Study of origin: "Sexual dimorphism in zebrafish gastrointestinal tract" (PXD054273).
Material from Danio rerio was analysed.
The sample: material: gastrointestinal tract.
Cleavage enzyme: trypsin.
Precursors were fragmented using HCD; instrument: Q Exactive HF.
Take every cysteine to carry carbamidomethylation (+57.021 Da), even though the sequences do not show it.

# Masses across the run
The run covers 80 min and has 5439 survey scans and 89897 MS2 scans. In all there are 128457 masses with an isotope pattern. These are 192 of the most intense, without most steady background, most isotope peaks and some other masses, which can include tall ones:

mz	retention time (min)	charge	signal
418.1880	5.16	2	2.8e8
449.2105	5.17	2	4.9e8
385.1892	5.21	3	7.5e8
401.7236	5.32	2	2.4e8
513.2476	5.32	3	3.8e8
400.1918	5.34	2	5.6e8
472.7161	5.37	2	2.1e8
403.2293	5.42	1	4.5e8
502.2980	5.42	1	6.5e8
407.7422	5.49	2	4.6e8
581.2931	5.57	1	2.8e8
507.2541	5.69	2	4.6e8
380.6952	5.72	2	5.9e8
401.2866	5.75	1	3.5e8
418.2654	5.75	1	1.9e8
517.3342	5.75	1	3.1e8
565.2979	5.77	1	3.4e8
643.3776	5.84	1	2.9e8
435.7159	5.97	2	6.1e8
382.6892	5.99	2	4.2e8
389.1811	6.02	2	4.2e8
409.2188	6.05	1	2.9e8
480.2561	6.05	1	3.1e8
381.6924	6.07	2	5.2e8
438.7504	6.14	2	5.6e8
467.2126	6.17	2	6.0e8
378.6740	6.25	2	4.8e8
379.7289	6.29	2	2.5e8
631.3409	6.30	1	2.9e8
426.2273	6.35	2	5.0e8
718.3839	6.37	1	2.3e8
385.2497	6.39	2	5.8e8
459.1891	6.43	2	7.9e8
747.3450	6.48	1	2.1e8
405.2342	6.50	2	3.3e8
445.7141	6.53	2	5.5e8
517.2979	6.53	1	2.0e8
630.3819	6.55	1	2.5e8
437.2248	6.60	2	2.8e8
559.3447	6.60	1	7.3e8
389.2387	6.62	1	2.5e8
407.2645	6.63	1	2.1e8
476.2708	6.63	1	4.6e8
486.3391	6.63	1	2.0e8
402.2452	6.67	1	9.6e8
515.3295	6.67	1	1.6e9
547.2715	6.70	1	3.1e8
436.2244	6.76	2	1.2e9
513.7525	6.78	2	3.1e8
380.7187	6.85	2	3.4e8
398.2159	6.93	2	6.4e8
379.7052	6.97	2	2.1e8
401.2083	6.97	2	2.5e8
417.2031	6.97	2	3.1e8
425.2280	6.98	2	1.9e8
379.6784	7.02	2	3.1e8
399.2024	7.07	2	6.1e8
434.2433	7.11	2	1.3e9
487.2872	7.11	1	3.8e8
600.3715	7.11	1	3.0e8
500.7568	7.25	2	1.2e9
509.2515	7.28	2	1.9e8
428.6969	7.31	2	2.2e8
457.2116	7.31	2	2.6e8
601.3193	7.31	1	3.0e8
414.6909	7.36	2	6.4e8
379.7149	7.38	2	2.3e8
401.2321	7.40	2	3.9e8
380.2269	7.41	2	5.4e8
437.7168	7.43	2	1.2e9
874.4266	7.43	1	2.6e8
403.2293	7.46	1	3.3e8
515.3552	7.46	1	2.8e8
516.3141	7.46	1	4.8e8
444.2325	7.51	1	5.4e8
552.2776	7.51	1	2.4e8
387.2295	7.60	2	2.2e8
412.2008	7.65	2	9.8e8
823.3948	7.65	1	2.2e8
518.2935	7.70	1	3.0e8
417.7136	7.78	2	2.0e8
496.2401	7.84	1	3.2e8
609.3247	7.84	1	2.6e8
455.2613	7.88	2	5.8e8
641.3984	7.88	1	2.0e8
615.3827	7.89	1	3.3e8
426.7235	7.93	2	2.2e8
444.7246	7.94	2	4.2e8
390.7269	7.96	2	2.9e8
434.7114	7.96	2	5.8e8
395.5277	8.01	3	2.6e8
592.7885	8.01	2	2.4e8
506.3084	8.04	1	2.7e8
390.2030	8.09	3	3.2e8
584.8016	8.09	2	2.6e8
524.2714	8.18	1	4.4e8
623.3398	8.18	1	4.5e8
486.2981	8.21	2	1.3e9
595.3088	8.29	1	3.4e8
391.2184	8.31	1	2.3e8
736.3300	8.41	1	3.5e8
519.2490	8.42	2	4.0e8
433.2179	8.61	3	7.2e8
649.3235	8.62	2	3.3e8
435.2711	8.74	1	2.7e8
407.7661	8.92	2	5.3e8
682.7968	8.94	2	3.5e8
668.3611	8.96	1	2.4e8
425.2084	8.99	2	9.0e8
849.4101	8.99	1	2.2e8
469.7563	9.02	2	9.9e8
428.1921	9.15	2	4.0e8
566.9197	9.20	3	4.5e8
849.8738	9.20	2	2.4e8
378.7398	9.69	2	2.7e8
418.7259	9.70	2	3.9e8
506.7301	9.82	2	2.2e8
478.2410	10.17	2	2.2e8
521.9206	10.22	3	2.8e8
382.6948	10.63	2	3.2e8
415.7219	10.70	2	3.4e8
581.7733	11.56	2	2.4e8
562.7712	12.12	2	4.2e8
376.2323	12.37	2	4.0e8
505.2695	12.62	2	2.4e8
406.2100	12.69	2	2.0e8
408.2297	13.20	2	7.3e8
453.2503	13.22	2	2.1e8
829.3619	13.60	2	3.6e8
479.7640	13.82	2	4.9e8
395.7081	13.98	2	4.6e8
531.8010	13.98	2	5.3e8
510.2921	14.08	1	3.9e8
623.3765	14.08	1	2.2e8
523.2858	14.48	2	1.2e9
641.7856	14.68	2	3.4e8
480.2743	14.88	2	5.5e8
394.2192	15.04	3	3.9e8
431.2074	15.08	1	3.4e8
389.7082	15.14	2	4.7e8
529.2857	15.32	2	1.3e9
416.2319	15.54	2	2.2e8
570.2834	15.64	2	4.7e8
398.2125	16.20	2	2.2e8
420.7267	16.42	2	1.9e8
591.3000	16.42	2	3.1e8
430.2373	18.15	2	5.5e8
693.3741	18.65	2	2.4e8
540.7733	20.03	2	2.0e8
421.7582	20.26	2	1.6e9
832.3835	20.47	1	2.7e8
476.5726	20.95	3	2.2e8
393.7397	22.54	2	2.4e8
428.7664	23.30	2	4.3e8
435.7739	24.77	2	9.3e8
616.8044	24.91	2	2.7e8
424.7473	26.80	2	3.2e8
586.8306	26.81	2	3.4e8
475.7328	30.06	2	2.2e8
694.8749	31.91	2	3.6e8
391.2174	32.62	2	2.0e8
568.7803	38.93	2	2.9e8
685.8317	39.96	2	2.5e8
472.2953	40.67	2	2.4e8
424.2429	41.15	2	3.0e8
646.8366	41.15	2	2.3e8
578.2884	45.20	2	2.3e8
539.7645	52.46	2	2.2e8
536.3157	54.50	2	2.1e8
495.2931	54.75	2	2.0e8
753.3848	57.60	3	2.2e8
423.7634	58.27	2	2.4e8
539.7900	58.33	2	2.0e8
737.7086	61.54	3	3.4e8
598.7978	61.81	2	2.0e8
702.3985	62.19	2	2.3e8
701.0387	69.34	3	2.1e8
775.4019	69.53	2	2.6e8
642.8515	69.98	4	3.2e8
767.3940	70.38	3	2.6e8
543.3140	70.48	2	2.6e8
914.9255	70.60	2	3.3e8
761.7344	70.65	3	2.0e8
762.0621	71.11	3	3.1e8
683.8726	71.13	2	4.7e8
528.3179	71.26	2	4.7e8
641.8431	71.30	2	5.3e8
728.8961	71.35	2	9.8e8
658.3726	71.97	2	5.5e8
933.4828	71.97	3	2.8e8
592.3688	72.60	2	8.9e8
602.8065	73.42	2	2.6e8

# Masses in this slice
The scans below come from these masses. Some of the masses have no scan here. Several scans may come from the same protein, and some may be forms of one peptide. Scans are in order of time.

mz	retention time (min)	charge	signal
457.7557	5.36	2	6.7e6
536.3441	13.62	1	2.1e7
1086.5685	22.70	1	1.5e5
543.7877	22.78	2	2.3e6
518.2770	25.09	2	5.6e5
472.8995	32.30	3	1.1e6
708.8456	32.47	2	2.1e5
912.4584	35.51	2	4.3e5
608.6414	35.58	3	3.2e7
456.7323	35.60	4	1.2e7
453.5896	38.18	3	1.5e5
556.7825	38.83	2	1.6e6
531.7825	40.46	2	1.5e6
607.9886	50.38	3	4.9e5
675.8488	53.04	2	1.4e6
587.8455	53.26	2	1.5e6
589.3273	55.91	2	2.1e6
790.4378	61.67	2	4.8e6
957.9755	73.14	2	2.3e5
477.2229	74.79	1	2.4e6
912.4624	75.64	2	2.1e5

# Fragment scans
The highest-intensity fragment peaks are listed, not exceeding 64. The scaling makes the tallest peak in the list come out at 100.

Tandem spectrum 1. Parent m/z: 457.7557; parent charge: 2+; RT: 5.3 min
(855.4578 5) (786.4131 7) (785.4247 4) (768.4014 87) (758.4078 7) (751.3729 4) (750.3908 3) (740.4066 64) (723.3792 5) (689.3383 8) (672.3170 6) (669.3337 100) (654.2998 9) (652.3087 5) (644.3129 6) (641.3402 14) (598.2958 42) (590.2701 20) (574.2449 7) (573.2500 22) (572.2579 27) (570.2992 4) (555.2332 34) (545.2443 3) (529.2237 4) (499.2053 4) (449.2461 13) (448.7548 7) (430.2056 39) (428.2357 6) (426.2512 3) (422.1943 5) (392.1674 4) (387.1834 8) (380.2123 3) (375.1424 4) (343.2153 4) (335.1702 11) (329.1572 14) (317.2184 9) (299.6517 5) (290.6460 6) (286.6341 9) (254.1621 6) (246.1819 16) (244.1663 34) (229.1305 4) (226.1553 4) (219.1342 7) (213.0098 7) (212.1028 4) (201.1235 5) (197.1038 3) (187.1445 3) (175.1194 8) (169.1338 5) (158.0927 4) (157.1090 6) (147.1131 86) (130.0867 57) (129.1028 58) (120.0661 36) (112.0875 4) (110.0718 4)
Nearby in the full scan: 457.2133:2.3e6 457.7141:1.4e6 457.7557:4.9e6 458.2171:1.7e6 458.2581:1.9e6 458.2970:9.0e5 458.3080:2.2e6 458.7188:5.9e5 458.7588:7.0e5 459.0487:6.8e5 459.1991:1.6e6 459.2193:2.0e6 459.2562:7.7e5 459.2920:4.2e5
What each peak is:
147.1131,y1
246.1819,y2
317.2184,y3
758.4078,y7
254.1621,b2
598.2958,b5
299.6517,b5^2
669.3337,b6
335.1702,b6^2
768.4014,b7
129.1028,y1-H2O
130.0867,y1-NH3
290.6460,b5-H2O^2
652.3087,b6-NH3
750.3908,b7-H2O
751.3729,b7-NH3
570.2992,a5
641.3402,a6
740.4066,a7
448.7548,precursor-H2O^2
449.2461,precursor-NH3^2
112.0875,imm R-NH3
What it could be:
- RPQSEAVK [99%]

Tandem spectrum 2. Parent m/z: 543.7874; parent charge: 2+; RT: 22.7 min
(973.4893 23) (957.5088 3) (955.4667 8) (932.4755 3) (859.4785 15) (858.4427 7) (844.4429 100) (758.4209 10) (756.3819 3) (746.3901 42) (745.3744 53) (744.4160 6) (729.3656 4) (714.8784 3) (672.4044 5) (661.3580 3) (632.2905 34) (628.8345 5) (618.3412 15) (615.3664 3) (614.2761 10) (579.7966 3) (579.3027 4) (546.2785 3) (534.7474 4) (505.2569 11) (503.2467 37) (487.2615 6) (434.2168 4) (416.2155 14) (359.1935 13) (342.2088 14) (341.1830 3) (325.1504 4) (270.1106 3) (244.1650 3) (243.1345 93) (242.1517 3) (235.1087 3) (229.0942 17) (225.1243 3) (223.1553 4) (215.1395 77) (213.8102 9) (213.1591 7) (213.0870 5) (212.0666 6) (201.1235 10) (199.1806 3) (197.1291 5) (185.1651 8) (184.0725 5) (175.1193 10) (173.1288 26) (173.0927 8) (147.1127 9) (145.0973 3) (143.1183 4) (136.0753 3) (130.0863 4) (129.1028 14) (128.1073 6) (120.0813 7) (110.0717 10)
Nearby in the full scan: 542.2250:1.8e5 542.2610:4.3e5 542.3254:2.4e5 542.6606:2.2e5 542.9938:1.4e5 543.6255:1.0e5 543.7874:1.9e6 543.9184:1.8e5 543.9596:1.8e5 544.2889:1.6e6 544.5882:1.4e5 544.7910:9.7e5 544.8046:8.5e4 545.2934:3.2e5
What each peak is:
147.1127,y1
359.1935,y3
416.2155,y4
503.2467,y5
632.2905,y6
745.3744,y7
844.4429,y8
973.4893,y9
243.1345,b2
129.1028,y1-H2O
130.0863,y1-NH3
341.1830,y3-H2O
614.2761,y6-H2O
955.4667,y9-H2O
225.1243,b2-H2O
215.1395,a2
185.1651,int(VL-CO)
213.0870,int(PD)
213.1591,int(VL)
270.1106,int(GPD)
What it could be:
- LEVLESGPDK [99%]

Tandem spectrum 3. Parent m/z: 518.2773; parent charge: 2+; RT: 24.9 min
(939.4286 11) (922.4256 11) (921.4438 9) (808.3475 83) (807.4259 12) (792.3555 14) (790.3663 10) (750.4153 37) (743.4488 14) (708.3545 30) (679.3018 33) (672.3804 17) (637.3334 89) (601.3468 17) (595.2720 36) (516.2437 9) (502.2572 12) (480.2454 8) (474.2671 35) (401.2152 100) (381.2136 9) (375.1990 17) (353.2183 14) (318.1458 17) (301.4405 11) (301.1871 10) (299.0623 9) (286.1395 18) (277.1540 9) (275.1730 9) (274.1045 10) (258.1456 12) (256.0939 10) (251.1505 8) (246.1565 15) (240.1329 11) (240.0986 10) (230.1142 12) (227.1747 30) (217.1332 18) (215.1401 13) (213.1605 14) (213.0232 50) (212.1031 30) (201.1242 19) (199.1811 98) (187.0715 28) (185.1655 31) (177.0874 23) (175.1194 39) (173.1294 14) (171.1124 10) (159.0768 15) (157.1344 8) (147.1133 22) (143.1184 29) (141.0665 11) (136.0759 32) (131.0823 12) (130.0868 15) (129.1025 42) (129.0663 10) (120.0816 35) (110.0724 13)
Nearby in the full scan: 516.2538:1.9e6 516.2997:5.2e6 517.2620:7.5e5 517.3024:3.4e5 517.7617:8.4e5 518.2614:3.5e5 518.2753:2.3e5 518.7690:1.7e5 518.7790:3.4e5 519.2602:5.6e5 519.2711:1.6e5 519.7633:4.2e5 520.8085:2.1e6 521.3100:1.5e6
What each peak is:
175.1194,y1
246.1565,y2
375.1990,y3
474.2671,y4
637.3334,y5
750.4153,y6
187.0715,b2
286.1395,b3
381.2136,b4-H2O
159.0768,a2
258.1456,a3
136.0759,imm Y
What it could be:
- EGVIYVEAR [99%]

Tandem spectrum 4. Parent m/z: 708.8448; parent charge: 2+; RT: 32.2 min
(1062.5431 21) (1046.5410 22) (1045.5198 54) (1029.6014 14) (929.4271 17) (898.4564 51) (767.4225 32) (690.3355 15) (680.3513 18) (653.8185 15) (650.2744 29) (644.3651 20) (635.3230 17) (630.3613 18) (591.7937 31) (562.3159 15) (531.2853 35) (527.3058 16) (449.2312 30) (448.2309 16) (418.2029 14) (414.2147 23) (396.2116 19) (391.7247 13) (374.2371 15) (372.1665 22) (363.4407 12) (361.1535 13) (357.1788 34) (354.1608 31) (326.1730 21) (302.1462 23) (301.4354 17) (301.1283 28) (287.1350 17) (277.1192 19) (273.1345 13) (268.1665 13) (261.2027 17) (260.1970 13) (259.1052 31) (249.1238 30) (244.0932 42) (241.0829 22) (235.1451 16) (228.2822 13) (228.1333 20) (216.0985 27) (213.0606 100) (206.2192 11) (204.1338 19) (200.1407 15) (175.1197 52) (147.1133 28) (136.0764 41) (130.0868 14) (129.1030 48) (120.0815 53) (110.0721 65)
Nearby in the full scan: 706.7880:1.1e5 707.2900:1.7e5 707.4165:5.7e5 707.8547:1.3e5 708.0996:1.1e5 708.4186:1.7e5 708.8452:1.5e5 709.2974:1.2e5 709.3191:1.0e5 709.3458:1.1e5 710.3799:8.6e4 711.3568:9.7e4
What each peak is:
175.1197,y1
418.2029,y4
531.2853,y5
630.3613,y6
767.4225,y7
898.4564,y8
1045.5198,y9
591.7937,y10^2
635.3230,y11^2
372.1665,b3
650.2744,b5
354.1608,b3-H2O
244.0932,int(AGD)
357.1788,int(IAGD)
110.0721,imm H
120.0815,imm F
What it could be:
- FSHFMHVIAGDR [99%]

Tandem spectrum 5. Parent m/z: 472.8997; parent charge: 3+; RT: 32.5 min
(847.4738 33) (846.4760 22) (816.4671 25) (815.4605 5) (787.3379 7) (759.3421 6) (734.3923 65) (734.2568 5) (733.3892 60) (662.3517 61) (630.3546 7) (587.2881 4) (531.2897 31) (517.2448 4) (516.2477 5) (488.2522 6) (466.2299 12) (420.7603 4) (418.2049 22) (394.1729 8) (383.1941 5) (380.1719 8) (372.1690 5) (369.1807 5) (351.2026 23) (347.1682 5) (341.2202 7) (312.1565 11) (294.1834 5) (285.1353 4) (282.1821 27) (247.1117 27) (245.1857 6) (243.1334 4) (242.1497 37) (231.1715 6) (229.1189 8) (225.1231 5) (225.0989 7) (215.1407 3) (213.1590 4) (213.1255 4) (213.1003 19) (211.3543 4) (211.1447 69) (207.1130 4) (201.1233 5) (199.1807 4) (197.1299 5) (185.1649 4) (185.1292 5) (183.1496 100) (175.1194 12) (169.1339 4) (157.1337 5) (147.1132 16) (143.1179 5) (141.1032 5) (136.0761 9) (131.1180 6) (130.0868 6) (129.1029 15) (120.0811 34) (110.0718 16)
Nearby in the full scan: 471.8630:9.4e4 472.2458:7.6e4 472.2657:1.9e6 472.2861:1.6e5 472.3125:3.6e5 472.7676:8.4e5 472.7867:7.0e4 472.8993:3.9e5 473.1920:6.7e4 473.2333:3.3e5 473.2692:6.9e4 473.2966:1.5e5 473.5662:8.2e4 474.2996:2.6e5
Same neutral mass as scan 4, in a different charge state and at about the same time. Shared peaks include scan 4's b3, y1, y4, y5 and y6.
What each peak is:
175.1194,y1
347.1682,y3
418.2049,y4
531.2897,y5
630.3546,y6
372.1690,b3
787.3379,b6
394.1729,b6^2
207.1130,a2
759.3421,a6
110.0718,imm H
120.0811,imm F
What it could be:
- FSHFMHVIAGDR [99%]

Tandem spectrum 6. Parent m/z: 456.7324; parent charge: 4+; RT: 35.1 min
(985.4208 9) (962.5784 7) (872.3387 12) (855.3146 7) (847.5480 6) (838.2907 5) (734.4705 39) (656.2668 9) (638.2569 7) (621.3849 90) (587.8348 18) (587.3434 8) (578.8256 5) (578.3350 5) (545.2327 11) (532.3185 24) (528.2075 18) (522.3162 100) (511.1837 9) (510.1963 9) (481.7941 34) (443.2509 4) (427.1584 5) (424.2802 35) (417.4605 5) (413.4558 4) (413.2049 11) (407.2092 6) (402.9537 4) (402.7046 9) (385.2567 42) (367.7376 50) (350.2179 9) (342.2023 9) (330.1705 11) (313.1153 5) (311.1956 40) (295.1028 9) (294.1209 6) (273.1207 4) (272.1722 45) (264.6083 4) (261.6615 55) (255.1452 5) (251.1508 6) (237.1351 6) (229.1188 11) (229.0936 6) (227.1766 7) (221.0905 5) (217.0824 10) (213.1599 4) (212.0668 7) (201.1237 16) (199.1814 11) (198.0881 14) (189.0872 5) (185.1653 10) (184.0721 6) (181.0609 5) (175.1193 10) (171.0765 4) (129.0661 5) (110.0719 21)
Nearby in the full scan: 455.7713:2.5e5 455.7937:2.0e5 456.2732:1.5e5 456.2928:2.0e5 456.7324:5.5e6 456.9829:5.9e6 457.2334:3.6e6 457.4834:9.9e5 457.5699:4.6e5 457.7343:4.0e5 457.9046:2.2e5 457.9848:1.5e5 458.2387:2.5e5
What each peak is:
175.1193,y1
621.3849,y5
311.1956,y5^2
734.4705,y6
367.7376,y6^2
847.5480,y7
424.2802,y7^2
962.5784,y8
481.7941,y8^2
189.0872,b2
171.0765,b2-H2O
What it could be:
- TSWVSDGEDILSFLVR [90%]

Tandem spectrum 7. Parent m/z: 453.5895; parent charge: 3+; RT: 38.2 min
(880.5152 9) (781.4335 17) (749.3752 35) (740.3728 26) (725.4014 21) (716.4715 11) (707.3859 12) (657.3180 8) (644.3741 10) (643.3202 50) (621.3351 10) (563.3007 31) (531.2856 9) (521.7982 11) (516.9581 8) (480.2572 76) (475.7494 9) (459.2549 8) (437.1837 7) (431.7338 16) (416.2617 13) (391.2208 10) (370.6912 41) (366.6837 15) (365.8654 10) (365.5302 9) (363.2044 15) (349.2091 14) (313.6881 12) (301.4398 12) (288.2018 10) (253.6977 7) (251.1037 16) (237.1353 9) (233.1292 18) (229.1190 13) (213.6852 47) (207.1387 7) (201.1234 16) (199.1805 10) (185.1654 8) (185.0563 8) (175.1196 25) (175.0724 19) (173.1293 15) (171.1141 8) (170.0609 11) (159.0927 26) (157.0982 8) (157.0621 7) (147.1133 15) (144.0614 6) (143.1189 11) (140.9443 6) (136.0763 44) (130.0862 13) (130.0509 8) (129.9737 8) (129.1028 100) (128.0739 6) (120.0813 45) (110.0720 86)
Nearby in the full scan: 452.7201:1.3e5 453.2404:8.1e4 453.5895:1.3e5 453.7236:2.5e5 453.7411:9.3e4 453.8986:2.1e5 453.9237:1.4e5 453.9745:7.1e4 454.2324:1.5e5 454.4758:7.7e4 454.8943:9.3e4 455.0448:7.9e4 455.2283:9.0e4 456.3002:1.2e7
What each peak is:
175.1196,y1
288.2018,y2
416.2617,y4
531.2856,y5
644.3741,y6
781.4335,y7
391.2208,y7^2
229.1190,b2
313.6881,y6-H2O^2
201.1234,a2
110.0720,imm H
What it could be:
- VELHVHLDGAIR [99%]

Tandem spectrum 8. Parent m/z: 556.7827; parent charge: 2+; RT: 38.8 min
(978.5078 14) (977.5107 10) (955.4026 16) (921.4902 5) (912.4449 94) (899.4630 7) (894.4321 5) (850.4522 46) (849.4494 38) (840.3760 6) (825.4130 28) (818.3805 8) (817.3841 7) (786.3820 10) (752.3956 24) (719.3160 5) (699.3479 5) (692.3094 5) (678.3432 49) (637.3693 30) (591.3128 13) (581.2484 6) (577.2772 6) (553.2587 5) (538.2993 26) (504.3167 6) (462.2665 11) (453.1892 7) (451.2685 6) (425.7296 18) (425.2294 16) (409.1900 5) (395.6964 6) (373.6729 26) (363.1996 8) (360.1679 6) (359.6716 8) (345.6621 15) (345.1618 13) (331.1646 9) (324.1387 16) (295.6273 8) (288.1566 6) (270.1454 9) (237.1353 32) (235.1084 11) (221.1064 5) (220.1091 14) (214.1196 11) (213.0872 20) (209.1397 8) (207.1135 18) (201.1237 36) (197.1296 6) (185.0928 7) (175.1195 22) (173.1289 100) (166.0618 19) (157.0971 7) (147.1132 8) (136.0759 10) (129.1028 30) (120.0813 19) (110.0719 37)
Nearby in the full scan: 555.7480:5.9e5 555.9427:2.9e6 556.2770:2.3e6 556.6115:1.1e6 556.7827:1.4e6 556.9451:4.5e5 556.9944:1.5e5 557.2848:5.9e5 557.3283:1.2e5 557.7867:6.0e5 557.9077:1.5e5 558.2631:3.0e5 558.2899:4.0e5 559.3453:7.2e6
What each peak is:
175.1195,y1
363.1996,y3
462.2665,y4
591.3128,y5
678.3432,y6
825.4130,y7
912.4449,y8
201.1237,b2
288.1566,b3
331.1646,y6-NH3^2
894.4321,y8-H2O
270.1454,b3-H2O
173.1289,a2
120.0813,imm F
What it could be:
- SLSFSEVTSR [99%]
Probable co-eluting peptide: VHWEHGAPDVSLYR (3+, m/z 555.94): b2 237.1353, y3 451.2685, y4 538.2993, y5 637.3693, y6 752.3956, y7 849.4494, y9 977.5107

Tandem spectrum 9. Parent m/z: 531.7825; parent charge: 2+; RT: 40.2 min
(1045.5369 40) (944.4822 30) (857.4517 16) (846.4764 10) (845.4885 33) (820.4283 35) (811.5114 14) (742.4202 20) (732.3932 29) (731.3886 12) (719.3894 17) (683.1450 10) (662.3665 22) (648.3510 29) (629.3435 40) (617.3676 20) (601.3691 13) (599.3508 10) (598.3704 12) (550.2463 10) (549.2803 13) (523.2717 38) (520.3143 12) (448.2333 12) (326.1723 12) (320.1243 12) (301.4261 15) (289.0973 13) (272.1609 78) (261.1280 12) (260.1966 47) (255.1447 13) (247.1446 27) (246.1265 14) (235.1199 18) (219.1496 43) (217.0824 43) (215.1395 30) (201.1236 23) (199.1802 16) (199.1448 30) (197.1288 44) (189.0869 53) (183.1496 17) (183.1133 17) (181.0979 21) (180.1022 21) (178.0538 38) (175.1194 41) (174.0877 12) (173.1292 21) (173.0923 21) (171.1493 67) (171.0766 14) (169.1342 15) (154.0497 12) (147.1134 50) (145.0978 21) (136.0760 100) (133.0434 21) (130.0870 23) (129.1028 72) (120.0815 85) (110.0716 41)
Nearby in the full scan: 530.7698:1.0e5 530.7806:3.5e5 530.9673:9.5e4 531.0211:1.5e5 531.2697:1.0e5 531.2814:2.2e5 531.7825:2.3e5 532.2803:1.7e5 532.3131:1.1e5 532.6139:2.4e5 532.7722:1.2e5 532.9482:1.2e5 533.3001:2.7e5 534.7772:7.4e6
What each peak is:
175.1194,y1
448.2333,y3
648.3510,y5
719.3894,y6
820.4283,y7
326.1723,b3-H2O
215.1395,a2
523.2717,precursor-NH3^2
133.0434,imm C(cam)
What it could be:
- ELTASICLR [90%]

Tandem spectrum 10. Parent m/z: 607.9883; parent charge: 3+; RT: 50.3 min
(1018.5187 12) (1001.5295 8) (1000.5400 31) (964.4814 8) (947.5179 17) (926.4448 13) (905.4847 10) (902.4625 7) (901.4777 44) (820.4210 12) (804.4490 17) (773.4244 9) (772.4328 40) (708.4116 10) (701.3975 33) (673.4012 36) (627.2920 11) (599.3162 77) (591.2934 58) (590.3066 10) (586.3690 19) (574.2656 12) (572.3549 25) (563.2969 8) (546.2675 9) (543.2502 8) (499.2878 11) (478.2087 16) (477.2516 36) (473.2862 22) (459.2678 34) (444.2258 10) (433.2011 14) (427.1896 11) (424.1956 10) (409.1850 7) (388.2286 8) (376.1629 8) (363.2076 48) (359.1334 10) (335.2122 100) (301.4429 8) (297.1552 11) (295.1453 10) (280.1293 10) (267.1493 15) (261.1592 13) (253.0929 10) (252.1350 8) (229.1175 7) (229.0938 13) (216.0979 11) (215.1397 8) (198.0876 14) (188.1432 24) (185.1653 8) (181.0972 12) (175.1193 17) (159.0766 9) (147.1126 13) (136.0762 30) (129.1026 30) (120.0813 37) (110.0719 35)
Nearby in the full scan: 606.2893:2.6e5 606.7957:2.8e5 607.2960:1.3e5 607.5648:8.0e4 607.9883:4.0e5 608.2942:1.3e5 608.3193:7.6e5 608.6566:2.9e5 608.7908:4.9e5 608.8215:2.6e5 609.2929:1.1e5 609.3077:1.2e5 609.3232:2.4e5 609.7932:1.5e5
What each peak is:
175.1193,y1
388.2286,y3
459.2678,y4
572.3549,y5
673.4012,y6
804.4490,y7
905.4847,y8
499.2878,b4
820.4210,b7
1018.5187,b9
136.0762,imm Y
What it could be:
- KQELYTGPTMTLANVR [99%]
Probable co-eluting peptide: QSVEADIANLR (2+, m/z 608.32): b2 216.0979, y4 473.2862, y5 586.3690, y6 701.3975, y7 772.4328, y8 901.4777, y9 1000.5400

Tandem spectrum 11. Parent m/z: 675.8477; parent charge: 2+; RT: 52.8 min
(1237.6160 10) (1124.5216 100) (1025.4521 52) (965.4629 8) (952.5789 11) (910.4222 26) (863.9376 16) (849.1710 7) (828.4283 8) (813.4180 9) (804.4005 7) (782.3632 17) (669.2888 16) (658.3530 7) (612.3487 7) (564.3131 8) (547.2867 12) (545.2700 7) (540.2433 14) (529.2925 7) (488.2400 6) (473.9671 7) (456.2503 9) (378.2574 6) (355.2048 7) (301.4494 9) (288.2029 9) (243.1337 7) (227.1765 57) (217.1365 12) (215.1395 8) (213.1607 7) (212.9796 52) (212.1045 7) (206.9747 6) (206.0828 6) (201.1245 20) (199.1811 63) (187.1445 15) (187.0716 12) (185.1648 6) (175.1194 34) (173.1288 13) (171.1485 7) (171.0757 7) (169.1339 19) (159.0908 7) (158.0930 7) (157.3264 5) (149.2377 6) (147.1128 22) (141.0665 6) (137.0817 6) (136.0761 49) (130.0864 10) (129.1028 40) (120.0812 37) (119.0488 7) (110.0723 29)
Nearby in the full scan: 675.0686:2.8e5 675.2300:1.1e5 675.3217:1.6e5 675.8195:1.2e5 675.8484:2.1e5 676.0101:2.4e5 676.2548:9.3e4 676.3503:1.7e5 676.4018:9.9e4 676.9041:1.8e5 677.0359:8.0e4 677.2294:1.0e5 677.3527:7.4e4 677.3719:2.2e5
What each peak is:
175.1194,y1
540.2433,y4
669.2888,y5
782.3632,y6
910.4222,y7
1025.4521,y8
1124.5216,y9
1237.6160,y10
227.1765,b2
158.0930,y1-NH3
199.1811,a2
185.1648,int(IV-CO)
213.1607,int(IV)
215.1395,int(LE-CO)
243.1337,int(LE)
136.0761,imm Y
What it could be:
- IIVDQLESYDR [99%]

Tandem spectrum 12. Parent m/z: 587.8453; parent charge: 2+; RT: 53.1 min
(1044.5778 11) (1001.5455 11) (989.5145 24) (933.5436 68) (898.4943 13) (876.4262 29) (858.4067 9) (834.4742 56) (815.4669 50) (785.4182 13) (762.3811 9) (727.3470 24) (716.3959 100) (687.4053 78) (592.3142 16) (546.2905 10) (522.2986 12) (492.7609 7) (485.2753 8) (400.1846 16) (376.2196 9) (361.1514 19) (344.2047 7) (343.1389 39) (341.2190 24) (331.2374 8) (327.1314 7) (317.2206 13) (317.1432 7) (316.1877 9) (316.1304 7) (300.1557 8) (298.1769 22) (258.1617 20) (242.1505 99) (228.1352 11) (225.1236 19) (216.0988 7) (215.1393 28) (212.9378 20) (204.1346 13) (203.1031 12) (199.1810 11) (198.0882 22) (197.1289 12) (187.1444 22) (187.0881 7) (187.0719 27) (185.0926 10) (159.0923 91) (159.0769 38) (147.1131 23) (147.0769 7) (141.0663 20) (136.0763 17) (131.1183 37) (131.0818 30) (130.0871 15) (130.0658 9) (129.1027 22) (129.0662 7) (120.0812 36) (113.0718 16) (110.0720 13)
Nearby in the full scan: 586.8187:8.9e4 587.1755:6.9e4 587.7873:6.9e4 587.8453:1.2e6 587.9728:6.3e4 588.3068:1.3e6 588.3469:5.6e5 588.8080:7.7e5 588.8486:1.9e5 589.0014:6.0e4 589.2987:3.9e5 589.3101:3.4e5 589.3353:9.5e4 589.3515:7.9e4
What each peak is:
147.1131,y1
376.2196,y4
687.4053,y7
344.2047,y7^2
834.4742,y8
933.5436,y9
242.1505,b2
341.2190,b3
129.1027,y1-H2O
130.0871,y1-NH3
1044.5778,y10-NH3
522.2986,y10-H2O^2
225.1236,b2-NH3
120.0812,imm F
What it could be:
- LQVFPTIASAK [99%]
Probable co-eluting peptide: SSWVGLNDIGK (2+, m/z 588.31): y2 204.1346, y3 317.2206, b3 361.1514, y5 546.2905, y7 716.3959, y8 815.4669, y9 1001.5455

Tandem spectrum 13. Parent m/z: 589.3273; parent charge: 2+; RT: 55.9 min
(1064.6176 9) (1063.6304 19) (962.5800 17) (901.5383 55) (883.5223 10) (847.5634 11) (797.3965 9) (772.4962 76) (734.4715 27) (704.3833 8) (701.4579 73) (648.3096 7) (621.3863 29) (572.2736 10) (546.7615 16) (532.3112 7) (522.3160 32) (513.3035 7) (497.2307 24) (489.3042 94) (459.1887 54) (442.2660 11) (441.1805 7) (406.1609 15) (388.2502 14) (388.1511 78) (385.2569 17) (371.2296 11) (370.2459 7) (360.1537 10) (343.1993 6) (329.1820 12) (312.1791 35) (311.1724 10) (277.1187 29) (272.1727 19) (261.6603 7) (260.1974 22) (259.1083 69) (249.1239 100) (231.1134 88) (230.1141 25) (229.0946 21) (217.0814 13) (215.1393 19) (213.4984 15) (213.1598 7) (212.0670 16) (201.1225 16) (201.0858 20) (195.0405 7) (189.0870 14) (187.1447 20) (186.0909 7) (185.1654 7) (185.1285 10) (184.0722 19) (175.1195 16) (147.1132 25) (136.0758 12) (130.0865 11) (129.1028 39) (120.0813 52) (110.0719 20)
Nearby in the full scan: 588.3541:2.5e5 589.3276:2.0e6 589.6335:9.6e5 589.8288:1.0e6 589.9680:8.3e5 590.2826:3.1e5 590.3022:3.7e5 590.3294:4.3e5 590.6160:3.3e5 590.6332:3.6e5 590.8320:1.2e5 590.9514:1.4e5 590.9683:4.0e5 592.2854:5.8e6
What each peak is:
147.1132,y1
260.1974,y2
489.3042,y4
701.4579,y6
772.4962,y7
901.5383,y8
277.1187,b2
406.1609,b3
129.1028,y1-H2O
130.0865,y1-NH3
370.2459,y3-H2O
371.2296,y3-NH3
883.5223,y8-H2O
442.2660,y8-H2O^2
259.1083,b2-H2O
388.1511,b3-H2O
459.1887,b4-H2O
572.2736,b5-H2O
249.1239,a2
185.1285,int(AL)
185.1654,int(LV-CO)
201.0858,int(EA)
201.1225,int(VT)
213.1598,int(LV)
230.1141,int(TQ)
311.1724,int(VTQ-H2O)
329.1820,int(VTQ)
343.1993,int(TQI)
120.0813,imm F
What it could be:
- EFEALVTQIK [99%]

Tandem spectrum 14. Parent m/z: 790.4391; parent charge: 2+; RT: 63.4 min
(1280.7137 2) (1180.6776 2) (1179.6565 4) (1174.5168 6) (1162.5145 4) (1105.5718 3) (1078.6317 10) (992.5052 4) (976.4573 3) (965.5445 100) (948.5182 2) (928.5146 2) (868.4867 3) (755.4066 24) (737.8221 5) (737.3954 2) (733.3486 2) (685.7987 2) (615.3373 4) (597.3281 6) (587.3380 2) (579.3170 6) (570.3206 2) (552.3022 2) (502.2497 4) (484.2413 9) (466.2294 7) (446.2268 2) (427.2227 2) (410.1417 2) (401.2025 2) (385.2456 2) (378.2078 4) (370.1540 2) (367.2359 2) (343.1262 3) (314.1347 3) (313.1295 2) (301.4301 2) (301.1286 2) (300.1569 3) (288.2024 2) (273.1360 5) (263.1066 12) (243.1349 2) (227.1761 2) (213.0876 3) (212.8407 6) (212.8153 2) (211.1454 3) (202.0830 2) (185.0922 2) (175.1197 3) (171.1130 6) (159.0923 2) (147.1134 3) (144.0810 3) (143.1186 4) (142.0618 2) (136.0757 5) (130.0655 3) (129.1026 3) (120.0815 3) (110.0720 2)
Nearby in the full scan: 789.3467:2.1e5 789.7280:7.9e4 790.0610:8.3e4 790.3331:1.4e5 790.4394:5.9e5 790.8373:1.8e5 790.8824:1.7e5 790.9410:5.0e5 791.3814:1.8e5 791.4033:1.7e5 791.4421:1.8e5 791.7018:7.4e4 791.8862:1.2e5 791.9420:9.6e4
What each peak is:
175.1197,y1
288.2024,y2
755.4066,y7
378.2078,y7^2
868.4867,y8
965.5445,y9
1078.6317,y10
1179.6565,y11
1280.7137,y12
171.1130,b2
300.1569,b3
401.2025,b4
502.2497,b5
615.3373,b6
737.3954,y7-H2O
948.5182,y9-NH3
484.2413,b5-H2O
597.3281,b6-H2O
143.1186,a2
587.3380,a6
185.0922,int(PS)
211.1454,int(LP)
243.1349,int(IE)
What it could be:
- GIETTLPLPPSGELR [99%]

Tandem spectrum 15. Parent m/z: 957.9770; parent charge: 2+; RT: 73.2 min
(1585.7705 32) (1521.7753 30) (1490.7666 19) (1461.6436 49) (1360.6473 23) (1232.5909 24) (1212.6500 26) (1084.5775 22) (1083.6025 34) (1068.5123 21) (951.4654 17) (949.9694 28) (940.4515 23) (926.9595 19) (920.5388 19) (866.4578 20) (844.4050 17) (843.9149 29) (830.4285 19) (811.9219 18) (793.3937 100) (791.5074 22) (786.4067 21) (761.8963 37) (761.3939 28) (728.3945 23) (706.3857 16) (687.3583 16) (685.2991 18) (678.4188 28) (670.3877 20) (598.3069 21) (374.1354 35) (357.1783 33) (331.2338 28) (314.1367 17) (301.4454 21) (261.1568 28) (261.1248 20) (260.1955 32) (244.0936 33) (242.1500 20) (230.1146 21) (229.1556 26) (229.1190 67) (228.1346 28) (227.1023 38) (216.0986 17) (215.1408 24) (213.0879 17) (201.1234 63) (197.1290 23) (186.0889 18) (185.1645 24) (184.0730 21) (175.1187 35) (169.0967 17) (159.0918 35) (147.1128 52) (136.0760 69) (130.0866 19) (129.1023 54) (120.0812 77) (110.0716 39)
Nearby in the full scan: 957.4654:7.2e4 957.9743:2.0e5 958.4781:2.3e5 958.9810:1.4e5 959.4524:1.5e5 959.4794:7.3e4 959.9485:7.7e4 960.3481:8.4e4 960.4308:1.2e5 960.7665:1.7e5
What each peak is:
147.1128,y1
260.1955,y2
331.2338,y3
678.4188,y6
791.5074,y7
920.5388,y8
1083.6025,y9
1212.6500,y10
1585.7705,y13
793.3937,y13^2
843.9149,y14^2
229.1190,b2
129.1023,y1-H2O
130.0866,y1-NH3
598.3069,y10-NH3^2
1521.7753,y13-CH4SO
761.3939,y13-CH4SO^2
811.9219,y14-CH4SO^2
685.2991,b6-H2O
201.1234,a2
374.1354,int(PEM[Oxidation])
120.0812,imm F
136.0760,imm Y
761.8963,y13-CH4SO^2 iso1
What it could be:
- DLTPEM[Oxidation]EYEISLFALK [99%]

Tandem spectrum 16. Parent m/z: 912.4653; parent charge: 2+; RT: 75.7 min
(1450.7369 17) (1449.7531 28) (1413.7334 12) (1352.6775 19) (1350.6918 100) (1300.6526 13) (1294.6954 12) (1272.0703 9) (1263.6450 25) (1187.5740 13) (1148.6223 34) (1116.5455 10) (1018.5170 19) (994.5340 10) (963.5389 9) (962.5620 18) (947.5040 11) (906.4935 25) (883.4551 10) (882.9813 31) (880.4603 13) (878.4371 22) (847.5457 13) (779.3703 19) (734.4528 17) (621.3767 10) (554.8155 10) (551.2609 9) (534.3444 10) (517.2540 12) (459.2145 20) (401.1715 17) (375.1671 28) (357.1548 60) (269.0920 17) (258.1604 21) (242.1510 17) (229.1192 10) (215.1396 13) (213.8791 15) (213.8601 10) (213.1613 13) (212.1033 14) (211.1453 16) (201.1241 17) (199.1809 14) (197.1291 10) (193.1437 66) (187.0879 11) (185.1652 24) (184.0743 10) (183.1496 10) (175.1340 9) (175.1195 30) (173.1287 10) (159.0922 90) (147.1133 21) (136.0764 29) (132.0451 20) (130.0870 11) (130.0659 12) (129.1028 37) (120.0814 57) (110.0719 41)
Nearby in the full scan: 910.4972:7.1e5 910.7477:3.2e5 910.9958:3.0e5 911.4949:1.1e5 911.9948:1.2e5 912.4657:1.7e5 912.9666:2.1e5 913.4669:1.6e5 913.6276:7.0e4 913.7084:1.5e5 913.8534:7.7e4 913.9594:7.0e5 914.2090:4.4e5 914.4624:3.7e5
Same neutral mass as scan 6, at another charge, but 41 min later. Shared peaks include scan 6's y1, y5, y6, y7 and y8.
What each peak is:
175.1195,y1
534.3444,y4
621.3767,y5
734.4528,y6
847.5457,y7
962.5620,y8
1148.6223,y10
1263.6450,y11
1350.6918,y12
1449.7531,y13
375.1671,b3
357.1548,b3-H2O
120.0814,imm F
159.0922,imm W
What it could be:
- TSWVSDGEDILSFLVR [99%]

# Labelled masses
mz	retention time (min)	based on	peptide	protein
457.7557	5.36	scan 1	RPQSEAVK	col12a1a
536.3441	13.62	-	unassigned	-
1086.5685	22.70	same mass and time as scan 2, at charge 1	LEVLESGPDK	olfm4.2
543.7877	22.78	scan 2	LEVLESGPDK	olfm4.2
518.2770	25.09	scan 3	EGVIYVEAR	ada
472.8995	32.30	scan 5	FSHFMHVIAGDR	ada
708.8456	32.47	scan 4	FSHFMHVIAGDR	ada
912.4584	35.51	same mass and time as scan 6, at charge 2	TSWVSDGEDILSFLVR	col12a1a
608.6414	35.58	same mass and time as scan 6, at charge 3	TSWVSDGEDILSFLVR	col12a1a
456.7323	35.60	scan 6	TSWVSDGEDILSFLVR	col12a1a
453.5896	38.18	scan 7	VELHVHLDGAIR	ada
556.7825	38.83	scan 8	SLSFSEVTSR	col12a1a
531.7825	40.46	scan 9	ELTASICLR	col12a1a
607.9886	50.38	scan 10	KQELYTGPTMTLANVR	col12a1a
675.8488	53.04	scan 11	IIVDQLESYDR	olfm4.2
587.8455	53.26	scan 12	LQVFPTIASAK	col12a1a
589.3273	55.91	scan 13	EFEALVTQIK	olfm4.2
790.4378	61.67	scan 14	GIETTLPLPPSGELR	a variant or close relative of col12a1a
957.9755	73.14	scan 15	DLTPEM[Oxidation]EYEISLFALK	col12a1a
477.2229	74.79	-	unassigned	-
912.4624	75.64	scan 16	TSWVSDGEDILSFLVR	col12a1a

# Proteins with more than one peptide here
- Scans 1, 6, 8, 9, 10, 12, 14, 15 and 16: 8 peptides of Collagen alpha-1(XII) chain (col12a1a, A0AB32TBL0) or of its close relatives.
- Scans 2, 11 and 13: 3 peptides of Olfactomedin-4 (olfm4.2, A0A8M9Q2M7). These scans cover residues 101-110, 125-134 and 156-166 of its 466 residues.
- Scans 3, 4, 5 and 7: 3 peptides of Adenosine deaminase (ada, Q6DG22). These scans cover residues 12-23, 65-76 and 93-101 of its 359 residues.